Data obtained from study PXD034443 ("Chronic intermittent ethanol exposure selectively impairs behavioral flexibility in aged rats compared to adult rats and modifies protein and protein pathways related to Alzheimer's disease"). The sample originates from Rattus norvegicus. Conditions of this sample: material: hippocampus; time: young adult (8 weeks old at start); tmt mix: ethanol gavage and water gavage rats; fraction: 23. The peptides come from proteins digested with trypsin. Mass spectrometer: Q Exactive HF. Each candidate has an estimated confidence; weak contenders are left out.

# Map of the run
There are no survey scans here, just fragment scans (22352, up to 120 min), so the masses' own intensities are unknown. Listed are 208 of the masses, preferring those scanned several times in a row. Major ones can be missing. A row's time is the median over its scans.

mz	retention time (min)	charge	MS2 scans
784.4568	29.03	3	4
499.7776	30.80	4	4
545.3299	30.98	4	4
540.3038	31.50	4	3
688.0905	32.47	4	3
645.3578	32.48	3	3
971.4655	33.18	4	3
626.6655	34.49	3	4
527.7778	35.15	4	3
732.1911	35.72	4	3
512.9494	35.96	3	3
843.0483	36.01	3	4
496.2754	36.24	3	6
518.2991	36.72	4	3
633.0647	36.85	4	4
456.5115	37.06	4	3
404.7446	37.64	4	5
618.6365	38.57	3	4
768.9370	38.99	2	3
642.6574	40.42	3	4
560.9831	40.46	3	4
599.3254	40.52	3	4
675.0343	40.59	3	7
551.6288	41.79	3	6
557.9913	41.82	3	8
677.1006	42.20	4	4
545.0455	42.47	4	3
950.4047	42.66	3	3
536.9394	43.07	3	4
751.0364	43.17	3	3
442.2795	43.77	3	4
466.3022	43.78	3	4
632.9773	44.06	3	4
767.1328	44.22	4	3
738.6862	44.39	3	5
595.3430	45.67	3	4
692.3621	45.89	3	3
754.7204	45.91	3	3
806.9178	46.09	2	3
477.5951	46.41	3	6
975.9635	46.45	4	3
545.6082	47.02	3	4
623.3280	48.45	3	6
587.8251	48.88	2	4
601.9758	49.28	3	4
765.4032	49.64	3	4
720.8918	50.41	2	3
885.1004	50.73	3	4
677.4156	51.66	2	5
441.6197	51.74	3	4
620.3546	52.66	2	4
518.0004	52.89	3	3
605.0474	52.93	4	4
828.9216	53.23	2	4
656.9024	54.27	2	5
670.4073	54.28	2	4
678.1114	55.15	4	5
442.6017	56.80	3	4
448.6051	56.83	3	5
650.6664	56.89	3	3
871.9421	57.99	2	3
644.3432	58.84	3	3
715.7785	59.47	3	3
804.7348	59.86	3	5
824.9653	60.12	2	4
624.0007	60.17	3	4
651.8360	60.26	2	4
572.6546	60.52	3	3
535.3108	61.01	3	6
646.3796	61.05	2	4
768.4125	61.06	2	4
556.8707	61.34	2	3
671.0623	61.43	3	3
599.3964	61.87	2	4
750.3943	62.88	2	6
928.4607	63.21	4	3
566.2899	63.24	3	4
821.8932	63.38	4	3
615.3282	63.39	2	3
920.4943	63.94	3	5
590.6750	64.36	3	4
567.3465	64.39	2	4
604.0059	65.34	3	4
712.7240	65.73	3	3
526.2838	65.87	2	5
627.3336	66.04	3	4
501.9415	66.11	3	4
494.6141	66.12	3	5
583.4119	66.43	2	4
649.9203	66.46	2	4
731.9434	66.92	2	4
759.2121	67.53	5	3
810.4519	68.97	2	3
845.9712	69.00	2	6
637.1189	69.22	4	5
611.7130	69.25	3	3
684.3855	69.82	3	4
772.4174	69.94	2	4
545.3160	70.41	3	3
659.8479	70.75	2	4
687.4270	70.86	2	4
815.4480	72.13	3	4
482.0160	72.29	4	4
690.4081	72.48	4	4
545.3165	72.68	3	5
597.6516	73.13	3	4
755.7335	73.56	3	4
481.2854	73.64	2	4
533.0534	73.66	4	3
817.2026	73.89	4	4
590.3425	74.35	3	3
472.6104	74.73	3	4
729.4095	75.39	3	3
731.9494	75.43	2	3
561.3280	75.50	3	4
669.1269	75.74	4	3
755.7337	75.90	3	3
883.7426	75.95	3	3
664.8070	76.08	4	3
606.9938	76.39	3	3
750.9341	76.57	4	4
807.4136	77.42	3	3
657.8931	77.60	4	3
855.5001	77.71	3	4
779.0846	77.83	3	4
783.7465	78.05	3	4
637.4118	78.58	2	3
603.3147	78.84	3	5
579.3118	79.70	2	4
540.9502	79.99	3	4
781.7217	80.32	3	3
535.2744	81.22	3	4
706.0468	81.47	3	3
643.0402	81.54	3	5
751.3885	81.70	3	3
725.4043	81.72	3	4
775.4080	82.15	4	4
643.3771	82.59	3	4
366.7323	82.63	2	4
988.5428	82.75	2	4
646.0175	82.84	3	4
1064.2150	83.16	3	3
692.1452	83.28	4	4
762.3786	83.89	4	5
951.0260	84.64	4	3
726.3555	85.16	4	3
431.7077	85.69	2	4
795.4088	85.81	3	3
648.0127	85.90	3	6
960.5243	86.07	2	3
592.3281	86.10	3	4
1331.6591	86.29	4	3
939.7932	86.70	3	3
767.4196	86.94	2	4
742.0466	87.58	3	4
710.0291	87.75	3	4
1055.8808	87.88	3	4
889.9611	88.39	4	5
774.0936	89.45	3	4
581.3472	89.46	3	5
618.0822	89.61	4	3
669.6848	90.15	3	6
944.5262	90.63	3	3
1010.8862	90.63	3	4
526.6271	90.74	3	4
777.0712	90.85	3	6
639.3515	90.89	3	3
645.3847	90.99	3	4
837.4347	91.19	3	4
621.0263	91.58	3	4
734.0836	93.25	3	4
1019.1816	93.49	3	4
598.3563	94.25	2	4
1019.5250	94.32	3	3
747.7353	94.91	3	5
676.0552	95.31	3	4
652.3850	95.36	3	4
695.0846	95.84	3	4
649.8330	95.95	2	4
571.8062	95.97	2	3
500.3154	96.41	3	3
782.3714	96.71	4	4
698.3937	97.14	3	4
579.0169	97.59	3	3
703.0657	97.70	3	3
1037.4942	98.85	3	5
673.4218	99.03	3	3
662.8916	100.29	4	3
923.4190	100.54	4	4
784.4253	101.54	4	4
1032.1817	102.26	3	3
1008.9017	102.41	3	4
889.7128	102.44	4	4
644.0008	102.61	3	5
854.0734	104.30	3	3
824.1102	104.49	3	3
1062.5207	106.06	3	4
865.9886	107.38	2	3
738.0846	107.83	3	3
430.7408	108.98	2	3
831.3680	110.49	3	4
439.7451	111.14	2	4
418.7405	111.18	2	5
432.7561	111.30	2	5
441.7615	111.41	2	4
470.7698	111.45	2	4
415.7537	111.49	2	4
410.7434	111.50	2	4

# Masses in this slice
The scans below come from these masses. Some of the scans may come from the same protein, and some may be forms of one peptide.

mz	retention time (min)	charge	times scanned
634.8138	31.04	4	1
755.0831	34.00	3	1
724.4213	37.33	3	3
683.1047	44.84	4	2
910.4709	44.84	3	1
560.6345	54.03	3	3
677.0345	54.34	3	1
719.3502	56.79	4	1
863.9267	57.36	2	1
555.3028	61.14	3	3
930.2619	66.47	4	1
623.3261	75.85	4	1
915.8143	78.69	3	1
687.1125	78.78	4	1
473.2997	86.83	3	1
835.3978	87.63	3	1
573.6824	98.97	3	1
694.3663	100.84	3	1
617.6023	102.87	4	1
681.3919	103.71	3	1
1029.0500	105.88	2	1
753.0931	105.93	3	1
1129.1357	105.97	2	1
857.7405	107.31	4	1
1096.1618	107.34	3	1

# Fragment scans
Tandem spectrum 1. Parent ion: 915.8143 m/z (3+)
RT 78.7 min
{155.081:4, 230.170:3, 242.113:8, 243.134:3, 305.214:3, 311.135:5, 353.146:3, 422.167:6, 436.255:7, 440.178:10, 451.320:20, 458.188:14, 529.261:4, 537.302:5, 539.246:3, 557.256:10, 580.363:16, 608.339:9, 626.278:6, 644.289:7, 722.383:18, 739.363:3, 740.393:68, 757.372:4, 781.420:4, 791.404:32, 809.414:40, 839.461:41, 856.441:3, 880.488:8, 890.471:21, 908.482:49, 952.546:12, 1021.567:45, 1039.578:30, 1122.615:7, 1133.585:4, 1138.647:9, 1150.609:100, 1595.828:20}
Interpretation: [+304.2071]-MTANSVLEPGSSEVSLVC[+57.0215]EK[+304.2071] (near certain, 99%)
Annotated peaks: 155.081: int(PG); 242.113: int(PGS); 243.134: int(LE); 305.214: intact tag; 436.255: b_1; 451.320: y_1; 458.188: int(PGSSE); 537.302: b_2; 557.256: int(PGSSEV); 580.363: y_2; 608.339: b_3; 722.383: b_4; 740.393: y_3; 781.420: a_5; 791.404: b_5-H2O; 809.414: b_5; 839.461: y_4; 880.488: a_6; 890.471: b_6-H2O; 908.482: b_6; 952.546: y_5; 1021.567: b_7; 1039.578: y_6; 1122.615: a_8; 1133.585: b_8-NH3; 1138.647: y_7; 1150.609: b_8; 1595.828: y_12

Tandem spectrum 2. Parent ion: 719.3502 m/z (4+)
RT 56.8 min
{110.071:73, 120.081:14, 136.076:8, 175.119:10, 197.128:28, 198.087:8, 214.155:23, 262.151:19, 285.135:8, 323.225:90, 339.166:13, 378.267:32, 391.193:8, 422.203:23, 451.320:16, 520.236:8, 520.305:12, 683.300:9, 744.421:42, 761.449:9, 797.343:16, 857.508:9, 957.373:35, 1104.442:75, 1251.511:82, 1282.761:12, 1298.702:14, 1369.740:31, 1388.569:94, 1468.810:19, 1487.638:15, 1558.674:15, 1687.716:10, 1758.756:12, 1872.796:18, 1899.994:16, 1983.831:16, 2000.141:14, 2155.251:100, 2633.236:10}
Interpretation: [+304.2071]-QLNTIQNAEAVHFFC[+57.0215]NYEESR (near certain, 99%)
Annotated peaks: 110.071: imm(H); 120.081: imm(F); 136.076: imm(Y); 175.119: y_1; 262.151: y_2; 285.135: int(HF); 391.193: y_3; 520.236: y_4; 683.300: y_5; 744.421: b_4-NH3; 761.449: b_4; 797.343: y_6; 857.508: b_5-NH3; 957.373: y_7; 1104.442: y_8; 1251.511: y_9; 1298.702: b_9-H2O; 1369.740: b_10-H2O; 1388.569: y_10; 1468.810: b_11-H2O; 1487.638: y_11; 1558.674: y_12; 1687.716: y_13; 1758.756: y_14; 1872.796: y_15; 1899.994: b_14-H2O; 1983.831: y_16-NH3

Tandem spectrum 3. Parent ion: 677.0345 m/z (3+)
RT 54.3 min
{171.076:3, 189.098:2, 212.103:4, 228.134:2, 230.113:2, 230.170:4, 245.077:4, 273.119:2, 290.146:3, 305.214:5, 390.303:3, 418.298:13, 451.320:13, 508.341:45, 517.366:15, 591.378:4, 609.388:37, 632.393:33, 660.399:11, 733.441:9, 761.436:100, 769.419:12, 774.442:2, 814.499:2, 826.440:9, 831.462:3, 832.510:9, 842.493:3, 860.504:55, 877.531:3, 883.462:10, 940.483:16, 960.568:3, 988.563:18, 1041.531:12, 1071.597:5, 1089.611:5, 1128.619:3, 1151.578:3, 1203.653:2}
Interpretation: [+304.2071]-LVDEVQTGGGC[+57.0215]TGK[+304.2071] (near certain, 99%)
Annotated peaks: 212.103: int(QT-H2O); 228.134: int(VQ); 230.113: int(QT); 245.077: int(DE); 273.119: int(TGGG); 305.214: intact tag; 390.303: a_1; 418.298: b_1; 451.320: y_1; 508.341: y_2; 517.366: b_2; 591.378: y_3-H2O; 609.388: y_3; 632.393: b_3; 733.441: a_4; 761.436: b_4; 769.419: y_4; 826.440: y_5; 832.510: a_5; 842.493: b_5-H2O; 860.504: b_5; 883.462: y_6; 940.483: y_7; 960.568: a_6; 988.563: b_6; 1041.531: y_8; 1071.597: b_7-H2O; 1089.611: b_7; 1128.619: b_8-H2O; 1151.578: y_9-H2O; 1203.653: b_9

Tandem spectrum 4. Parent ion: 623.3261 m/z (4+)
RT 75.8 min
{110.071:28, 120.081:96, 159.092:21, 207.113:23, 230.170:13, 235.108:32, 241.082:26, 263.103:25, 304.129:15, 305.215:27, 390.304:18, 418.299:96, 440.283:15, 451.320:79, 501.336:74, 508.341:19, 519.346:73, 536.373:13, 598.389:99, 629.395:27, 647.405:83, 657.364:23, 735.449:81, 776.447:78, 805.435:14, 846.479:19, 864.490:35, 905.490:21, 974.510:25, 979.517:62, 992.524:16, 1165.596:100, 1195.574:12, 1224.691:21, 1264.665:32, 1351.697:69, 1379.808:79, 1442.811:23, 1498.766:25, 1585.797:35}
Interpretation: [+304.2071]-LTQEESFSVWDEHFK[+304.2071] (near certain, 99%)
Annotated peaks: 110.071: imm(H); 120.081: imm(F); 159.092: imm(W); 207.113: int(SF-CO); 235.108: int(SF); 305.215: intact tag; 390.304: a_1; 418.299: b_1; 451.320: y_1; 501.336: b_2-H2O; 519.346: b_2; 598.389: y_2; 629.395: b_3-H2O; 647.405: b_3; 735.449: y_3; 776.447: b_4; 846.479: y_4-H2O; 864.490: y_4; 905.490: b_5; 974.510: b_6-H2O; 979.517: y_5; 992.524: b_6; 1165.596: y_6; 1264.665: y_7; 1351.697: y_8; 1498.766: y_9; 1585.797: y_10

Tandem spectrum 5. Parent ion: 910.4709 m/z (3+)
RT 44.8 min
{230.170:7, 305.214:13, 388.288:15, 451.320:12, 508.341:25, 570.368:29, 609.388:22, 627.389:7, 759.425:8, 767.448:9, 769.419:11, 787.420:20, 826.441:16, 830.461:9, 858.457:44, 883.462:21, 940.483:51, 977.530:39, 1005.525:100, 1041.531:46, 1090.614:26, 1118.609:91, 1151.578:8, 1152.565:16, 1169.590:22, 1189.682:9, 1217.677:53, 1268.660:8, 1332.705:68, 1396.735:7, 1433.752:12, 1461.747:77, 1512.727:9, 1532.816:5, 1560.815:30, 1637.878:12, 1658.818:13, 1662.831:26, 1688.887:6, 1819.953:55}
Relative to scan 3, this peptide measures about 700.31 Da heavier. Shared peaks include scan 3's y_1, y_2, y_3, y_4, y_5, y_6, y_7 and y_8. Shifted by that mass: that scan's b_1 to 1118.609 (b_7 here), b_2 to 1217.677 (b_8 here), b_3 to 1332.705 (b_9 here), b_4 to 1461.747 (b_10 here), b_5 to 1560.815 (b_11 here).
Interpretation: K[+304.2071]HGC[+57.0215]AFLVDEVQTGGGC[+57.0215]TGK[+304.2071] (near certain, 99%)
Annotated peaks: 305.214: intact tag; 451.320: y_1; 508.341: y_2; 570.368: b_2; 609.388: y_3; 627.389: b_3; 759.425: a_4; 769.419: y_4; 787.420: b_4; 826.441: y_5; 830.461: a_5; 858.457: b_5; 883.462: y_6; 940.483: y_7; 977.530: a_6; 1005.525: b_6; 1041.531: y_8; 1090.614: a_7; 1118.609: b_7; 1151.578: y_9-H2O; 1152.565: y_9-NH3; 1169.590: y_9; 1189.682: a_8; 1217.677: b_8; 1268.660: y_10; 1332.705: b_9; 1433.752: a_10; 1461.747: b_10; 1512.727: y_12; 1532.816: a_11; 1560.815: b_11; 1688.887: b_12

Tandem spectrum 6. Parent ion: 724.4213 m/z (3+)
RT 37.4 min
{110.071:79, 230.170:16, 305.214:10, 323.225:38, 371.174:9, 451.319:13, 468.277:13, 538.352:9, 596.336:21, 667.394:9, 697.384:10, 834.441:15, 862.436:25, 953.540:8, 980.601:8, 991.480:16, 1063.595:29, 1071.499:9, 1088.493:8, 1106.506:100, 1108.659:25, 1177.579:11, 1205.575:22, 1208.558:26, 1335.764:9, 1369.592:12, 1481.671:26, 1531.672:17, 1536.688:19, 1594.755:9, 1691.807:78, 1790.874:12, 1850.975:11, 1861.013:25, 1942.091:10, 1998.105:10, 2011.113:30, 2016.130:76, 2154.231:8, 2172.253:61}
Interpretation: [+304.2071]-ENK[+304.2071]QPEGLESK[+304.2071] (very likely, 90%)
Annotated peaks: 305.214: intact tag; 451.319: y_1; 538.352: y_2; 596.336: y_8++; 667.394: y_3; 980.601: b_3; 1063.595: y_7; 1108.659: b_4

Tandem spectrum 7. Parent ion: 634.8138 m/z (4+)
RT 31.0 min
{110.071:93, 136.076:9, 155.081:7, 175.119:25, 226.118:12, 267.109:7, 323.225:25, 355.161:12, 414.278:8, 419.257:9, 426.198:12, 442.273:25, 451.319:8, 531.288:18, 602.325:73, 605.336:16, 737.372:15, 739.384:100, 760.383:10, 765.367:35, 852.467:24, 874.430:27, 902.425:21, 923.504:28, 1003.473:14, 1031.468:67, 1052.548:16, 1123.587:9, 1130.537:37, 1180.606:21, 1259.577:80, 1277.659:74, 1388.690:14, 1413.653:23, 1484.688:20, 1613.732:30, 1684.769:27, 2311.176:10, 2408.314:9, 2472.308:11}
Interpretation: [+304.2071]-HYC[+57.0215]HEVEPGAEALHAQVER (near certain, 99%)
Annotated peaks: 110.071: imm(H); 136.076: imm(Y); 155.081: int(PG); 175.119: y_1; 226.118: int(PGA); 267.109: int(HE); 355.161: int(EPGA); 414.278: a_1; 426.198: int(PGAEA); 442.273: b_1; 531.288: y_4; 602.325: y_5; 605.336: b_2; 737.372: a_3; 739.384: y_6; 765.367: b_3; 852.467: y_7; 874.430: a_4; 902.425: b_4; 923.504: y_8; 1003.473: b_15++; 1031.468: b_5; 1052.548: y_9; 1123.587: y_10; 1130.537: b_6; 1180.606: y_11; 1259.577: b_7; 1277.659: y_12; 1388.690: y_13-H2O; 1413.653: b_9; 1484.688: b_10; 1613.732: b_11; 1684.769: b_12

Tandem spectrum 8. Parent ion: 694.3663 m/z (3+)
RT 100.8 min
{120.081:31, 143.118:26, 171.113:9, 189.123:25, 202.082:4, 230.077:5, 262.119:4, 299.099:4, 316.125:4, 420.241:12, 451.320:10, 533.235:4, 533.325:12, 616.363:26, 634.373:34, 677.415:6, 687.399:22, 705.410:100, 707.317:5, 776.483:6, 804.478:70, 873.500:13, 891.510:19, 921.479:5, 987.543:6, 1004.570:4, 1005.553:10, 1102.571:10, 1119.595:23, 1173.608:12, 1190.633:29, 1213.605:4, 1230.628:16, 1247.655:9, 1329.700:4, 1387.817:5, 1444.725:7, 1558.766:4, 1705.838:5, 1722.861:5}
Interpretation: [+304.2071]-DLTAVSNNAGVDNFGLGL (near certain, 99%)
Annotated peaks: 120.081: imm(F); 171.113: y_2-H2O; 189.123: y_2; 202.082: int(SN); 230.077: int(DN); 262.119: int(NF); 316.125: int(SNN); 420.241: b_1; 533.325: b_2; 616.363: b_3-H2O; 634.373: b_3; 677.415: a_4; 687.399: b_4-H2O; 705.410: b_4; 776.483: a_5; 804.478: b_5; 873.500: b_6-H2O; 891.510: b_6; 987.543: b_7-H2O; 1005.553: b_7; 1102.571: b_8-NH3; 1119.595: b_8; 1173.608: b_9-NH3; 1190.633: b_9; 1230.628: b_10-NH3; 1247.655: b_10; 1329.700: b_11-NH3; 1444.725: b_12-NH3; 1558.766: b_13-NH3; 1705.838: b_14-NH3; 1722.861: b_14

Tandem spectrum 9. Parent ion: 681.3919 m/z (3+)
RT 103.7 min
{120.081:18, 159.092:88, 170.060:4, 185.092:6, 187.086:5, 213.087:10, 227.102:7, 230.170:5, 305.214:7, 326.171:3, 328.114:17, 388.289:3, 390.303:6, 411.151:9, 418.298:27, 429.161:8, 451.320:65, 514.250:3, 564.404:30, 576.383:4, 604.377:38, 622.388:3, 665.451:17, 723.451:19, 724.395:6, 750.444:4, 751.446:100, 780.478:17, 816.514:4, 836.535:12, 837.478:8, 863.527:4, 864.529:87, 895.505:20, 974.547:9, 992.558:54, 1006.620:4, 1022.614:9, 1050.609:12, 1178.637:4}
Interpretation: [+304.2071]-LWFLWPDDTLK[+304.2071] (near certain, 99%)
Annotated peaks: 120.081: imm(F); 159.092: imm(W); 185.092: int(PD-CO); 213.087: int(PD); 305.214: intact tag; 328.114: int(PDD); 390.303: a_1; 418.298: b_1; 429.161: int(PDDT); 451.320: y_1; 564.404: y_2; 576.383: a_2; 604.377: b_2; 665.451: y_3; 723.451: a_3; 751.446: b_3; 780.478: y_4; 836.535: a_4; 864.529: b_4; 895.505: y_5; 974.547: y_6-H2O; 992.558: y_6; 1022.614: a_5; 1050.609: b_5; 1178.637: y_7

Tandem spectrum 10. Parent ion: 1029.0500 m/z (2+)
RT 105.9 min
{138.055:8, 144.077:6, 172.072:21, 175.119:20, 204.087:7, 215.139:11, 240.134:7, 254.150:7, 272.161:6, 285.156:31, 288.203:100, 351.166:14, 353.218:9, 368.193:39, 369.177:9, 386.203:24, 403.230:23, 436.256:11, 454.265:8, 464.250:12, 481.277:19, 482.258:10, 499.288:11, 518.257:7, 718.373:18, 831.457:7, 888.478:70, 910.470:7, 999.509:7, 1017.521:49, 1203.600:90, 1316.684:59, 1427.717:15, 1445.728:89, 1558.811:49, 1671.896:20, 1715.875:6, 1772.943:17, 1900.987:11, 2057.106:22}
Interpretation: NGLTLIELWEGLTVDDIR (near certain, 99%)
Annotated peaks: 144.077: a_2; 172.072: b_2; 175.119: y_1; 215.139: int(LT); 254.150: int(GLT-H2O); 272.161: int(GLT); 285.156: b_3; 288.203: y_2; 368.193: b_4-H2O; 369.177: b_4-NH3; 386.203: b_4; 403.230: y_3; 481.277: b_5-H2O; 482.258: b_5-NH3; 499.288: b_5; 518.257: y_4; 718.373: y_6; 831.457: y_7; 888.478: y_8; 999.509: y_9-H2O; 1017.521: y_9; 1203.600: y_10; 1316.684: y_11; 1427.717: y_12-H2O; 1445.728: y_12; 1558.811: y_13; 1671.896: y_14; 1772.943: y_15

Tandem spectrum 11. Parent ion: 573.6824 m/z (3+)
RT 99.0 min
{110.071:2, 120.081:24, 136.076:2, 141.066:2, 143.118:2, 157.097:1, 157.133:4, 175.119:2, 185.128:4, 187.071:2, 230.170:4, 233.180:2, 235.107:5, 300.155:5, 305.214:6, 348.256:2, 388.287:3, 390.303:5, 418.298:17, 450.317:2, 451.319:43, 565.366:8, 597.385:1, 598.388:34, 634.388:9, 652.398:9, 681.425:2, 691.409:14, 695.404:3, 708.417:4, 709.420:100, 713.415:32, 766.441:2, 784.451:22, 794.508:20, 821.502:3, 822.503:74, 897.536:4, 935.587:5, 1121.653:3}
Interpretation: [+304.2071]-IFSGILADFK[+304.2071] (near certain, 99%)
Annotated peaks: 120.081: imm(F); 157.133: int(LA-CO); 185.128: int(LA); 187.071: int(AD); 235.107: int(FS); 300.155: int(LAD); 305.214: intact tag; 390.303: a_1; 418.298: b_1; 451.319: y_1; 565.366: b_2; 598.388: y_2; 634.388: b_3-H2O; 652.398: b_3; 681.425: a_4; 691.409: b_4-H2O; 695.404: y_3-H2O; 709.420: b_4; 713.415: y_3; 766.441: y_4-H2O; 784.451: y_4; 794.508: a_5; 822.503: b_5; 897.536: y_5; 935.587: b_6; 1121.653: b_8

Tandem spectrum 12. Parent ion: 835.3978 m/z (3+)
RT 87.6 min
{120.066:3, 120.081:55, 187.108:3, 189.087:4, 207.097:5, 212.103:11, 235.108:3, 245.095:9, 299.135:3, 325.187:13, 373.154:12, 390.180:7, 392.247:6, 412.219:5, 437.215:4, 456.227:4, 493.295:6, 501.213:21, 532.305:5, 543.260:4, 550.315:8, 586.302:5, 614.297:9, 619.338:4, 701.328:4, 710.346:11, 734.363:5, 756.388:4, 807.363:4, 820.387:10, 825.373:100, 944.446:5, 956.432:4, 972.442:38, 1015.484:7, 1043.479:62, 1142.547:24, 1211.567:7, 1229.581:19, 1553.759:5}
Interpretation: [+304.2071]-STGC[+57.0215]DFAVSPNLMPM[+15.9949]QQIST (very likely, 95%)
Annotated peaks: 120.066: y_1; 120.081: imm(F); 187.108: int(VS); 189.087: y_2-H2O; 207.097: y_2; 212.103: int(PN); 245.095: int(PM[+15.9949]); 299.135: int(SPN); 325.187: int(PNL); 373.154: int(PM[+15.9949]Q); 392.247: b_1; 412.219: int(SPNL); 456.227: int(PNLM); 493.295: b_2; 501.213: int(PM[+15.9949]QQ); 532.305: b_3-H2O; 550.315: b_3; 614.297: int(PM[+15.9949]QQI); 701.328: int(PM[+15.9949]QQIS); 710.346: b_4; 756.388: y_7-CH4SO; 807.363: b_5-H2O; 820.387: y_7; 825.373: b_5; 944.446: a_6; 972.442: b_6; 1015.484: a_7; 1043.479: b_7; 1142.547: b_8; 1211.567: b_9-H2O; 1229.581: b_9; 1553.759: b_12

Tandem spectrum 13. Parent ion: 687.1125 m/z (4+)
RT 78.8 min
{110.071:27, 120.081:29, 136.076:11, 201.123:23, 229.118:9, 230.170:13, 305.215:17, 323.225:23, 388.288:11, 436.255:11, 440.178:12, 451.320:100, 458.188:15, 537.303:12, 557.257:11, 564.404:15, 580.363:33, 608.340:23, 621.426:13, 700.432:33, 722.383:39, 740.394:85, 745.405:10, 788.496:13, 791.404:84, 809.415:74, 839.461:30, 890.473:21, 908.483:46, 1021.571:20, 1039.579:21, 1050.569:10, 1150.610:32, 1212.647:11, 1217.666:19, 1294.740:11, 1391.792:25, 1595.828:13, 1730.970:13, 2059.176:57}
The same neutral mass as scan 1, at another charge and at about the same time. The peaks in common include that scan's b_7, b_8, y_1, y_2, y_3, y_4, y_6 and y_12.
Interpretation: [+304.2071]-MTANSVLEPGSSEVSLVC[+57.0215]EK[+304.2071] (near certain, 99%)
Annotated peaks: 201.123: int(SL); 229.118: int(EV); 305.215: intact tag; 436.255: b_1; 451.320: y_1; 458.188: int(PGSSE); 537.303: b_2; 557.257: int(PGSSEV); 580.363: y_2; 608.340: b_3; 722.383: b_4; 740.394: y_3; 791.404: b_5-H2O; 809.415: b_5; 839.461: y_4; 890.473: b_6-H2O; 908.483: b_6; 1021.571: b_7; 1039.579: y_6; 1150.610: b_8; 1595.828: y_12

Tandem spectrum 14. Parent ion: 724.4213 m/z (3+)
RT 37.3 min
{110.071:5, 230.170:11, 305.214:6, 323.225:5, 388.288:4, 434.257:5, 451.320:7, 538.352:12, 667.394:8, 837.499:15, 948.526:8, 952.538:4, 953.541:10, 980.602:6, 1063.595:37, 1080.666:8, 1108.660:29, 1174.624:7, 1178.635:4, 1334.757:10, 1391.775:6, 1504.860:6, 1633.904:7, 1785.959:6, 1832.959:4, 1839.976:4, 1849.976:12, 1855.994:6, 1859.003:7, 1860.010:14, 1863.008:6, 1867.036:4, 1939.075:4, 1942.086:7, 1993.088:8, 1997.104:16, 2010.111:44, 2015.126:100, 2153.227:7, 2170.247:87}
Same precursor as scan 6 and at about the same time. Shared peaks include scan 6's b_3, b_4, y_1, y_2, y_3 and y_7.
Interpretation: [+304.2071]-ENK[+304.2071]QPEGLESK[+304.2071] (near certain, 99%)
Annotated peaks: 305.214: intact tag; 434.257: b_1; 451.320: y_1; 538.352: y_2; 667.394: y_3; 837.499: y_5; 948.526: y_6-H2O; 980.602: b_3; 1063.595: y_7; 1080.666: a_4; 1108.660: b_4; 1174.624: y_8-NH3; 1334.757: b_6; 1391.775: b_7; 1504.860: b_8; 1633.904: b_9

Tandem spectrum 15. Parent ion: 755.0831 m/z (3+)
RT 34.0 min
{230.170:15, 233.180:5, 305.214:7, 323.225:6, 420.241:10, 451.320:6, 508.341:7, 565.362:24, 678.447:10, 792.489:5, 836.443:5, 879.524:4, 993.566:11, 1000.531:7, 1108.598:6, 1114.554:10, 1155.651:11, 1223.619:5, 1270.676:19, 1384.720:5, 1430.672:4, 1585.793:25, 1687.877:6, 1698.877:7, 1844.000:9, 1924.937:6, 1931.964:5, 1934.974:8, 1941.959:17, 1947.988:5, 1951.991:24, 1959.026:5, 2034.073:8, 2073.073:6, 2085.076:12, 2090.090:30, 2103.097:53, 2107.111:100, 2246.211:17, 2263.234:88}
Interpretation: [+304.2071]-DSTK[+304.2071]DDNSNLGGK[+304.2071] (near certain, 99%)
Annotated peaks: 305.214: intact tag; 420.241: b_1; 451.320: y_1; 508.341: y_2; 565.362: y_3; 678.447: y_4; 792.489: y_5; 879.524: y_6; 993.566: y_7; 1108.598: y_8; 1155.651: b_5; 1223.619: y_9; 1270.676: b_6; 1384.720: b_7; 1585.793: b_9; 1698.877: b_10; 1844.000: y_12; 2263.234: parent

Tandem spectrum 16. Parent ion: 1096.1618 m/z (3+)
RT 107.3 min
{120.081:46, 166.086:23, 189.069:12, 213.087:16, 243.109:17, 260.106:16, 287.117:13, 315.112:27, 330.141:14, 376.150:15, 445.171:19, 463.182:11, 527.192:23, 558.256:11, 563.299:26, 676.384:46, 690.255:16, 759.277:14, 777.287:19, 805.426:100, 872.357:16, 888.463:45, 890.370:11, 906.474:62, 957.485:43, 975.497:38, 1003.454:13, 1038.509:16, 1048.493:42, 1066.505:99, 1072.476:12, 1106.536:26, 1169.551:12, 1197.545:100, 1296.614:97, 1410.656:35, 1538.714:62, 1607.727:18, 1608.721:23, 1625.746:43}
Interpretation: [+304.2071]-EELETC[+57.0215]MVNQSPGC[+57.0215]PDYSILSFMGAF (very likely, 90%)
Annotated peaks: 120.081: imm(F); 166.086: y_1; 189.069: int(MG); 213.087: int(PD); 243.109: int(NQ); 260.106: int(MGA); 315.112: int(PGC[+57.0215]); 330.141: int(NQS); 376.150: int(PDY); 463.182: int(PDYS); 527.192: int(PGC[+57.0215]PD); 563.299: b_2; 676.384: b_3; 690.255: int(PGC[+57.0215]PDY); 805.426: b_4; 888.463: b_5-H2O; 906.474: b_5; 1038.509: a_6; 1048.493: b_6-H2O; 1066.505: b_6; 1169.551: a_7; 1197.545: b_7; 1296.614: b_8; 1410.656: b_9; 1538.714: b_10; 1607.727: b_11-H2O; 1608.721: b_11-NH3; 1625.746: b_11

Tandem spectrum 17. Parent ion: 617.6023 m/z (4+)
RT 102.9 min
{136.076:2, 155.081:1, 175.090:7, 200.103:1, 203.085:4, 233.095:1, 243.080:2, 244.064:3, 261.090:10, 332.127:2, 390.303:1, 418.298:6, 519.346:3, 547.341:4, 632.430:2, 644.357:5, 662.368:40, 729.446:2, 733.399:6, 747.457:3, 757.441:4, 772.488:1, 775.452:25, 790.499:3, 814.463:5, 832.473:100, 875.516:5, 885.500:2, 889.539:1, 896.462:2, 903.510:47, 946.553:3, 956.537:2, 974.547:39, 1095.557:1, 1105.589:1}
Interpretation: [+304.2071]-TLLTGLLDLQAQYPQFVSR (very likely, 90%)
Annotated peaks: 136.076: imm(Y); 519.346: b_2; 632.430: b_3; 733.399: y_6; 772.488: b_5-H2O; 790.499: b_5; 896.462: y_7; 1095.557: y_9

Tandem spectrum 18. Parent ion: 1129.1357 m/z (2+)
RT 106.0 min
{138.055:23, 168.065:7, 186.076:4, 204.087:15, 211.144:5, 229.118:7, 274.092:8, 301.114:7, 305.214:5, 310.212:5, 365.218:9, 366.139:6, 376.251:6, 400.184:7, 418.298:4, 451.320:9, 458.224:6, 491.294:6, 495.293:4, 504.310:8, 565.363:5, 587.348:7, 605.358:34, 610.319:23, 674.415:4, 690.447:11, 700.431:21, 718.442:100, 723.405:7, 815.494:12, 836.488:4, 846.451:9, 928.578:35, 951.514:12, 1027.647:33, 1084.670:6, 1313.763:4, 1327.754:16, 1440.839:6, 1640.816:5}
Interpretation: [+304.2071]-AGATIPLVGQDIIDLQTEV (near certain, 99%)
Annotated peaks: 211.144: int(IP); 229.118: y_2-H2O; 301.114: int(GQD); 305.214: intact tag; 310.212: int(PLV); 376.251: b_1; 400.184: int(VGQD); 458.224: y_4-H2O; 495.293: int(PLVGQ); 504.310: b_3; 587.348: b_4-H2O; 605.358: b_4; 610.319: int(PLVGQD); 690.447: a_5; 700.431: b_5-H2O; 718.442: b_5; 815.494: b_6; 928.578: b_7; 1027.647: b_8; 1084.670: b_9; 1327.754: b_11; 1440.839: b_12

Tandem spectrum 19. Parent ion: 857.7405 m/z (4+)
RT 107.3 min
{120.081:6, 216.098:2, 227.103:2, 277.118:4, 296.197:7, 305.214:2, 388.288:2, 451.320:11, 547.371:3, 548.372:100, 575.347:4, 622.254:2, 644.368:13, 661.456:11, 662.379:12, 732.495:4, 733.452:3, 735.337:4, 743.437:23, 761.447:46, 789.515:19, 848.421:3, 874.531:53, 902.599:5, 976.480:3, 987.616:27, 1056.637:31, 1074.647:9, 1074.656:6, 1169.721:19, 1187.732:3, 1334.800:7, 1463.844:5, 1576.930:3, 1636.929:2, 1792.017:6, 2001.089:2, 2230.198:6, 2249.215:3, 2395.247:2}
Interpretation: [+304.2071]-AAQSVLISLFELNTPEFTM[+15.9949]LLGALPK[+304.2071] (near certain, 99%)
Annotated peaks: 120.081: imm(F); 216.098: int(QS); 227.103: int(PE); 277.118: int(FE); 305.214: intact tag; 451.320: y_1; 548.372: y_2; 575.347: b_3; 622.254: int(PEFTM[+15.9949]); 644.368: b_4-H2O; 661.456: y_3; 662.379: b_4; 732.495: y_4; 733.452: a_5; 735.337: int(PEFTM[+15.9949]L); 743.437: b_5-H2O; 761.447: b_5; 789.515: y_5; 874.531: b_6; 902.599: y_6; 987.616: b_7; 1056.637: b_8-H2O; 1074.647: b_8; 1169.721: b_9-H2O; 1187.732: b_9; 1334.800: b_10; 1463.844: b_11; 1576.930: b_12; 1636.929: y_12; 1792.017: b_14; 2001.089: b_16-NH3; 2249.215: b_18-NH3; 2395.247: b_19-H2O

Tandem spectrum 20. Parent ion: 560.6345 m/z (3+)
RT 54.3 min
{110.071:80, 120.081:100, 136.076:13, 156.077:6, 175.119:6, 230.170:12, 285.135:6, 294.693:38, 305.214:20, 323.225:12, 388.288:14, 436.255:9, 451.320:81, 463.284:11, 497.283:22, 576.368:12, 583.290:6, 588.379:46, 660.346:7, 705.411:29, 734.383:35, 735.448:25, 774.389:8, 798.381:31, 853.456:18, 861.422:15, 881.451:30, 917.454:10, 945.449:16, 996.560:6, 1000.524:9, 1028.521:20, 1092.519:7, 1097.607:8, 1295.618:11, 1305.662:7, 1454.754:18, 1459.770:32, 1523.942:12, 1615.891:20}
Interpretation: [+304.2071]-MM[+15.9949]TGGFFHK[+304.2071] (very likely, 95%)
Annotated peaks: 110.071: imm(H); 120.081: imm(F); 285.135: int(FH); 294.693: y_2++; 305.214: intact tag; 436.255: b_1; 451.320: y_1; 583.290: b_2; 588.379: y_2; 734.383: b_5-CH4SO; 735.448: y_3; 798.381: b_5; 881.451: b_6-CH4SO; 917.454: a_6; 945.449: b_6; 996.560: y_6; 1028.521: b_7-CH4SO; 1092.519: b_7; 1097.607: y_7

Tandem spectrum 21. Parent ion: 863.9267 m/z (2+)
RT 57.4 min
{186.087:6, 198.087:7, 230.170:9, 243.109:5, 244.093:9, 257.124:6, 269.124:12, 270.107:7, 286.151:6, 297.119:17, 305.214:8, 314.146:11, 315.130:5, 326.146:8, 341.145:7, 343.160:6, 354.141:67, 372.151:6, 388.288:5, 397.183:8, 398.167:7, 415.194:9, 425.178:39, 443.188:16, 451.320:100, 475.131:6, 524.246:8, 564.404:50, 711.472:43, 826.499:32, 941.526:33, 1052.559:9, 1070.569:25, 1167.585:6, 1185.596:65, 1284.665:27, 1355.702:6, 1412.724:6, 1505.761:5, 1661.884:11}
Interpretation: EGGAGAVDEDDFIK[+304.2071] (near certain, 99%)
Annotated peaks: 186.087: int(GGA); 243.109: int(GGAG); 244.093: b_3; 257.124: int(GAGA); 297.119: b_4-H2O; 305.214: intact tag; 315.130: b_4; 343.160: int(GAVD); 354.141: b_5-H2O; 372.151: b_5; 415.194: a_6; 425.178: b_6-H2O; 443.188: b_6; 451.320: y_1; 475.131: int(DEDD); 524.246: b_7-H2O; 564.404: y_2; 711.472: y_3; 826.499: y_4; 941.526: y_5; 1052.559: y_6-H2O; 1070.569: y_6; 1167.585: y_7-H2O; 1185.596: y_7; 1284.665: y_8; 1355.702: y_9; 1412.724: y_10

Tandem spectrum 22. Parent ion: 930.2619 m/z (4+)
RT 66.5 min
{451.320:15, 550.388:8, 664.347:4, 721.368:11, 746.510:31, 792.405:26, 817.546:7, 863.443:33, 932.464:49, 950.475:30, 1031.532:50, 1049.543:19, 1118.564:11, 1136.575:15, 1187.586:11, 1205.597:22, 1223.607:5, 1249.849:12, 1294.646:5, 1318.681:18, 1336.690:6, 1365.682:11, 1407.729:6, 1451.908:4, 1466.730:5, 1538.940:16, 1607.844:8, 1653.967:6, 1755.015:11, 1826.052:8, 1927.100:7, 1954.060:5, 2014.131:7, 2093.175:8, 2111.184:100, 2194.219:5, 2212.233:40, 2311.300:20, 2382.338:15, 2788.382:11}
Interpretation: [+304.2071]-TEEGAASVSSLAVTPSTATDSSDK[+304.2071]APVVK[+304.2071] (near certain, 99%)
Annotated peaks: 451.320: y_1; 550.388: y_2; 664.347: b_3; 721.368: b_4; 746.510: y_4; 792.405: b_5; 817.546: y_5; 863.443: b_6; 932.464: b_7-H2O; 950.475: b_7; 1031.532: b_8-H2O; 1049.543: b_8; 1118.564: b_9-H2O; 1136.575: b_9; 1205.597: b_10-H2O; 1223.607: b_10; 1249.849: y_6; 1318.681: b_11-H2O; 1336.690: b_11; 1407.729: b_12; 1451.908: y_8; 1538.940: y_9; 1607.844: b_14; 1653.967: y_10; 1755.015: y_11; 1826.052: y_12; 1927.100: y_13; 2014.131: y_14; 2093.175: y_15-H2O; 2111.184: y_15; 2194.219: y_16-H2O; 2212.233: y_16; 2311.300: y_17; 2382.338: y_18

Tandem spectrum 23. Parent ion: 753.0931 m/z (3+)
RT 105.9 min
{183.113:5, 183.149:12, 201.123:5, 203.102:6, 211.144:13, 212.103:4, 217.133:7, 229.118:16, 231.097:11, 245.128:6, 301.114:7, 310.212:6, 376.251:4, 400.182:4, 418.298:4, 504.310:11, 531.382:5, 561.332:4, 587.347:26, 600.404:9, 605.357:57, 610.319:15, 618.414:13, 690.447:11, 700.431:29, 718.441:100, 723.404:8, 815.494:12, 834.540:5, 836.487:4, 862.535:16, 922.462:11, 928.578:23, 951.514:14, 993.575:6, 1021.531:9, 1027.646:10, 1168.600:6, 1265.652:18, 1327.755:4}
Same neutral mass as scan 18, at another charge and at about the same time. Shared peaks include scan 18's b_1, b_3, b_4, b_5, b_6, b_7, b_8 and b_11.
Interpretation: [+304.2071]-AGATIPLVGQDIIDLQTEV (very likely, 90%)
Annotated peaks: 183.149: int(IP-CO); 203.102: int(TE-CO); 211.144: int(IP); 229.118: y_2-H2O; 231.097: int(TE); 301.114: int(GQD); 310.212: int(PLV); 376.251: b_1; 400.182: int(VGQD); 504.310: b_3; 587.347: b_4-H2O; 605.357: b_4; 610.319: int(PLVGQD); 690.447: a_5; 700.431: b_5-H2O; 718.441: b_5; 815.494: b_6; 928.578: b_7; 1027.646: b_8; 1327.755: b_11

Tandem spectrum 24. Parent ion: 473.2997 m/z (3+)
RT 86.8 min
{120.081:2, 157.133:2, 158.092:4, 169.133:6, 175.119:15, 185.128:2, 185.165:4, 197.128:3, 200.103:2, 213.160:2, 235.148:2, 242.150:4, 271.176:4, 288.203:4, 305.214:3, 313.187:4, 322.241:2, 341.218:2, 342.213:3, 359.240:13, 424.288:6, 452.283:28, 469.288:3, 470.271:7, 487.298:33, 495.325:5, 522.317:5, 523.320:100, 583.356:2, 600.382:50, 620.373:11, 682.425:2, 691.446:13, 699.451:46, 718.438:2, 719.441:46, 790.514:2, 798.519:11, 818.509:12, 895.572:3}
Interpretation: [+304.2071]-FAPVVLQALR (near certain, 99%)
Annotated peaks: 120.081: imm(F); 157.133: int(AL-CO); 158.092: y_1-NH3; 169.133: int(PV-CO); 175.119: y_1; 185.128: int(AL); 185.165: int(VL-CO); 197.128: int(PV); 200.103: int(QA); 213.160: int(VL); 242.150: int(LQ); 271.176: y_2-NH3; 288.203: y_2; 305.214: intact tag; 313.187: int(LQA); 341.218: int(VLQ); 342.213: y_3-NH3; 359.240: y_3; 424.288: a_1; 452.283: b_1; 469.288: y_4-H2O; 470.271: y_4-NH3; 487.298: y_4; 495.325: a_2; 523.320: b_2; 583.356: y_5-NH3; 600.382: y_5; 620.373: b_3; 682.425: y_6-NH3; 691.446: a_4; 699.451: y_6; 719.441: b_4; 790.514: a_5; 798.519: y_7; 818.509: b_5; 895.572: y_8

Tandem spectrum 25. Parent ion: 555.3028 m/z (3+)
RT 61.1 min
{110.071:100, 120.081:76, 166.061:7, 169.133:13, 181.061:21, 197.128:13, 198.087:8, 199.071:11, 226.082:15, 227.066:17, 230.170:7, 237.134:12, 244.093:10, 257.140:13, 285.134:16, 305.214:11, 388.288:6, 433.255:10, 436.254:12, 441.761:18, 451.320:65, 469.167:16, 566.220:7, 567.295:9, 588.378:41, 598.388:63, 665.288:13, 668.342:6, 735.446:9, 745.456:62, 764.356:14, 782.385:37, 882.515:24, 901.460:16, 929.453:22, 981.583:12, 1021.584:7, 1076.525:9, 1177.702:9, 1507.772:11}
Against scan 20, this peptide measures about 16.00 Da lighter. The peaks in common include scan 20's b_1, y_1, y_2 and y_3. Moved by the same mass: that scan's b_2 to 567.295, b_5 to 782.385, b_6 to 929.453, b_7 to 1076.525.
Interpretation: [+304.2071]-MMTGGFFHK[+304.2071] (near certain, 99%)
Annotated peaks: 110.071: imm(H); 120.081: imm(F); 257.140: int(FH-CO); 285.134: int(FH); 305.214: intact tag; 436.254: b_1; 441.761: y_4++; 451.320: y_1; 567.295: b_2; 588.378: y_2; 668.342: b_3; 735.446: y_3; 782.385: b_5; 882.515: y_4; 901.460: a_6; 929.453: b_6; 1076.525: b_7

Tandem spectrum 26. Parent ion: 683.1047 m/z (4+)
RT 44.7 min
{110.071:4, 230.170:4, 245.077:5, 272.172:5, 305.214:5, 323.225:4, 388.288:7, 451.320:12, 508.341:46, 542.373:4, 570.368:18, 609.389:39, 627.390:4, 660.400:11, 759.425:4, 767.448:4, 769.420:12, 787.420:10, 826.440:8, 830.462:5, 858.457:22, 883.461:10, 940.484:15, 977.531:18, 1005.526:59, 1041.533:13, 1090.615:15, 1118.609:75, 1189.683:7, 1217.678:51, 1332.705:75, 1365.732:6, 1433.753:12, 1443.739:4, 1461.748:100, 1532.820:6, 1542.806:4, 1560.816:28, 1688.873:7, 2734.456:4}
The same neutral mass as scan 5, at another charge and at about the same time. Shared peaks include that scan's y_1, y_2, y_3, y_4, y_5, y_6, y_7 and y_8.
Interpretation: K[+304.2071]HGC[+57.0215]AFLVDEVQTGGGC[+57.0215]TGK[+304.2071] (near certain, 99%)
Annotated peaks: 110.071: imm(H); 245.077: int(DE); 305.214: intact tag; 451.320: y_1; 508.341: y_2; 542.373: a_2; 570.368: b_2; 609.389: y_3; 627.390: b_3; 759.425: a_4; 769.420: y_4; 787.420: b_4; 826.440: y_5; 830.462: a_5; 858.457: b_5; 883.461: y_6; 940.484: y_7; 977.531: a_6; 1005.526: b_6; 1041.533: y_8; 1090.615: a_7; 1118.609: b_7; 1189.683: a_8; 1217.678: b_8; 1332.705: b_9; 1433.753: a_10; 1443.739: b_10-H2O; 1461.748: b_10; 1532.820: a_11; 1542.806: b_11-H2O; 1560.816: b_11; 1688.873: b_12

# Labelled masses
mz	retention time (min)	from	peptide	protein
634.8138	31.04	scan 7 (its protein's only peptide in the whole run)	[+304.2071]-HYC[+57.0215]HEVEPGAEALHAQVER	Mybbp1a (rests on one peptide)
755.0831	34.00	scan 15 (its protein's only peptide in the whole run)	[+304.2071]-DSTK[+304.2071]DDNSNLGGK[+304.2071]	Scg3 (rests on one peptide)
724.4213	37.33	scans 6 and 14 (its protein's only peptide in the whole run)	[+304.2071]-ENK[+304.2071]QPEGLESK[+304.2071]	Caap1 (rests on one peptide)
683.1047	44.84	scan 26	K[+304.2071]HGC[+57.0215]AFLVDEVQTGGGC[+57.0215]TGK[+304.2071]	Abat
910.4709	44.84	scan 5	K[+304.2071]HGC[+57.0215]AFLVDEVQTGGGC[+57.0215]TGK[+304.2071]	Abat
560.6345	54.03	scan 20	[+304.2071]-MM[+15.9949]TGGFFHK[+304.2071]	Abat
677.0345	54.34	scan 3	[+304.2071]-LVDEVQTGGGC[+57.0215]TGK[+304.2071]	Abat
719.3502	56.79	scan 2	[+304.2071]-QLNTIQNAEAVHFFC[+57.0215]NYEESR	Abat
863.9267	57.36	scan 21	EGGAGAVDEDDFIK[+304.2071]	Clasp2
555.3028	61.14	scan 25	[+304.2071]-MMTGGFFHK[+304.2071]	Abat
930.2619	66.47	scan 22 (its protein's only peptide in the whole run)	[+304.2071]-TEEGAASVSSLAVTPSTATDSSDK[+304.2071]APVVK[+304.2071]	P33monox (rests on one peptide)
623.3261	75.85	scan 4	[+304.2071]-LTQEESFSVWDEHFK[+304.2071]	Clasp2
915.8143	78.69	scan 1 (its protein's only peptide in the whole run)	[+304.2071]-MTANSVLEPGSSEVSLVC[+57.0215]EK[+304.2071]	Ro60 (rests on one peptide)
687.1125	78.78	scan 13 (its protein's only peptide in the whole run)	[+304.2071]-MTANSVLEPGSSEVSLVC[+57.0215]EK[+304.2071]	Ro60 (rests on one peptide)
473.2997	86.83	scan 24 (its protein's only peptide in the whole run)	[+304.2071]-FAPVVLQALR	Thnsl1 (rests on one peptide)
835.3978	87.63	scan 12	[+304.2071]-STGC[+57.0215]DFAVSPNLMPM[+15.9949]QQIST	Oxct1
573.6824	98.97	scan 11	[+304.2071]-IFSGILADFK[+304.2071]	Abat
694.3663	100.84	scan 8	[+304.2071]-DLTAVSNNAGVDNFGLGL	Oxct1
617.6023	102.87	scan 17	[+304.2071]-TLLTGLLDLQAQYPQFVSR	Abat
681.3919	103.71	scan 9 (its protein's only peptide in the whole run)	[+304.2071]-LWFLWPDDTLK[+304.2071]	Bltp1 (rests on one peptide)
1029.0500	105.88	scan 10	NGLTLIELWEGLTVDDIR	Oxct1
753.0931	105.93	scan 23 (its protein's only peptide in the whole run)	[+304.2071]-AGATIPLVGQDIIDLQTEV	Adgrb1 (rests on one peptide)
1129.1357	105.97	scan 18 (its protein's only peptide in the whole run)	[+304.2071]-AGATIPLVGQDIIDLQTEV	Adgrb1 (rests on one peptide)
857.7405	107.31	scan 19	[+304.2071]-AAQSVLISLFELNTPEFTM[+15.9949]LLGALPK[+304.2071]	Clasp2
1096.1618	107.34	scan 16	[+304.2071]-EELETC[+57.0215]MVNQSPGC[+57.0215]PDYSILSFMGAF	Abat

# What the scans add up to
- Scans 2, 3, 5, 11, 16, 17, 20, 25 and 26: 7 peptides of 4-aminobutyrate aminotransferase, mitochondrial (Abat, P50554). These scans cover residues 61-81, 192-217, 318-337, 359-367, 414-432 and 491-500 of its 500 residues.
- Scans 4, 19 and 21: 3 peptides of CLIP-associating protein 2 (Clasp2, Q99JD4). These scans cover residues 65-78, 832-857 and 1079-1093 of its 1286 residues.
- Scans 8, 10 and 12: 3 peptides of Succinyl-CoA:3-ketoacid coenzyme A transferase 1, mitochondrial (Oxct1, B2GV06). These scans cover residues 84-101, 482-499 and 501-520 of its 520 residues.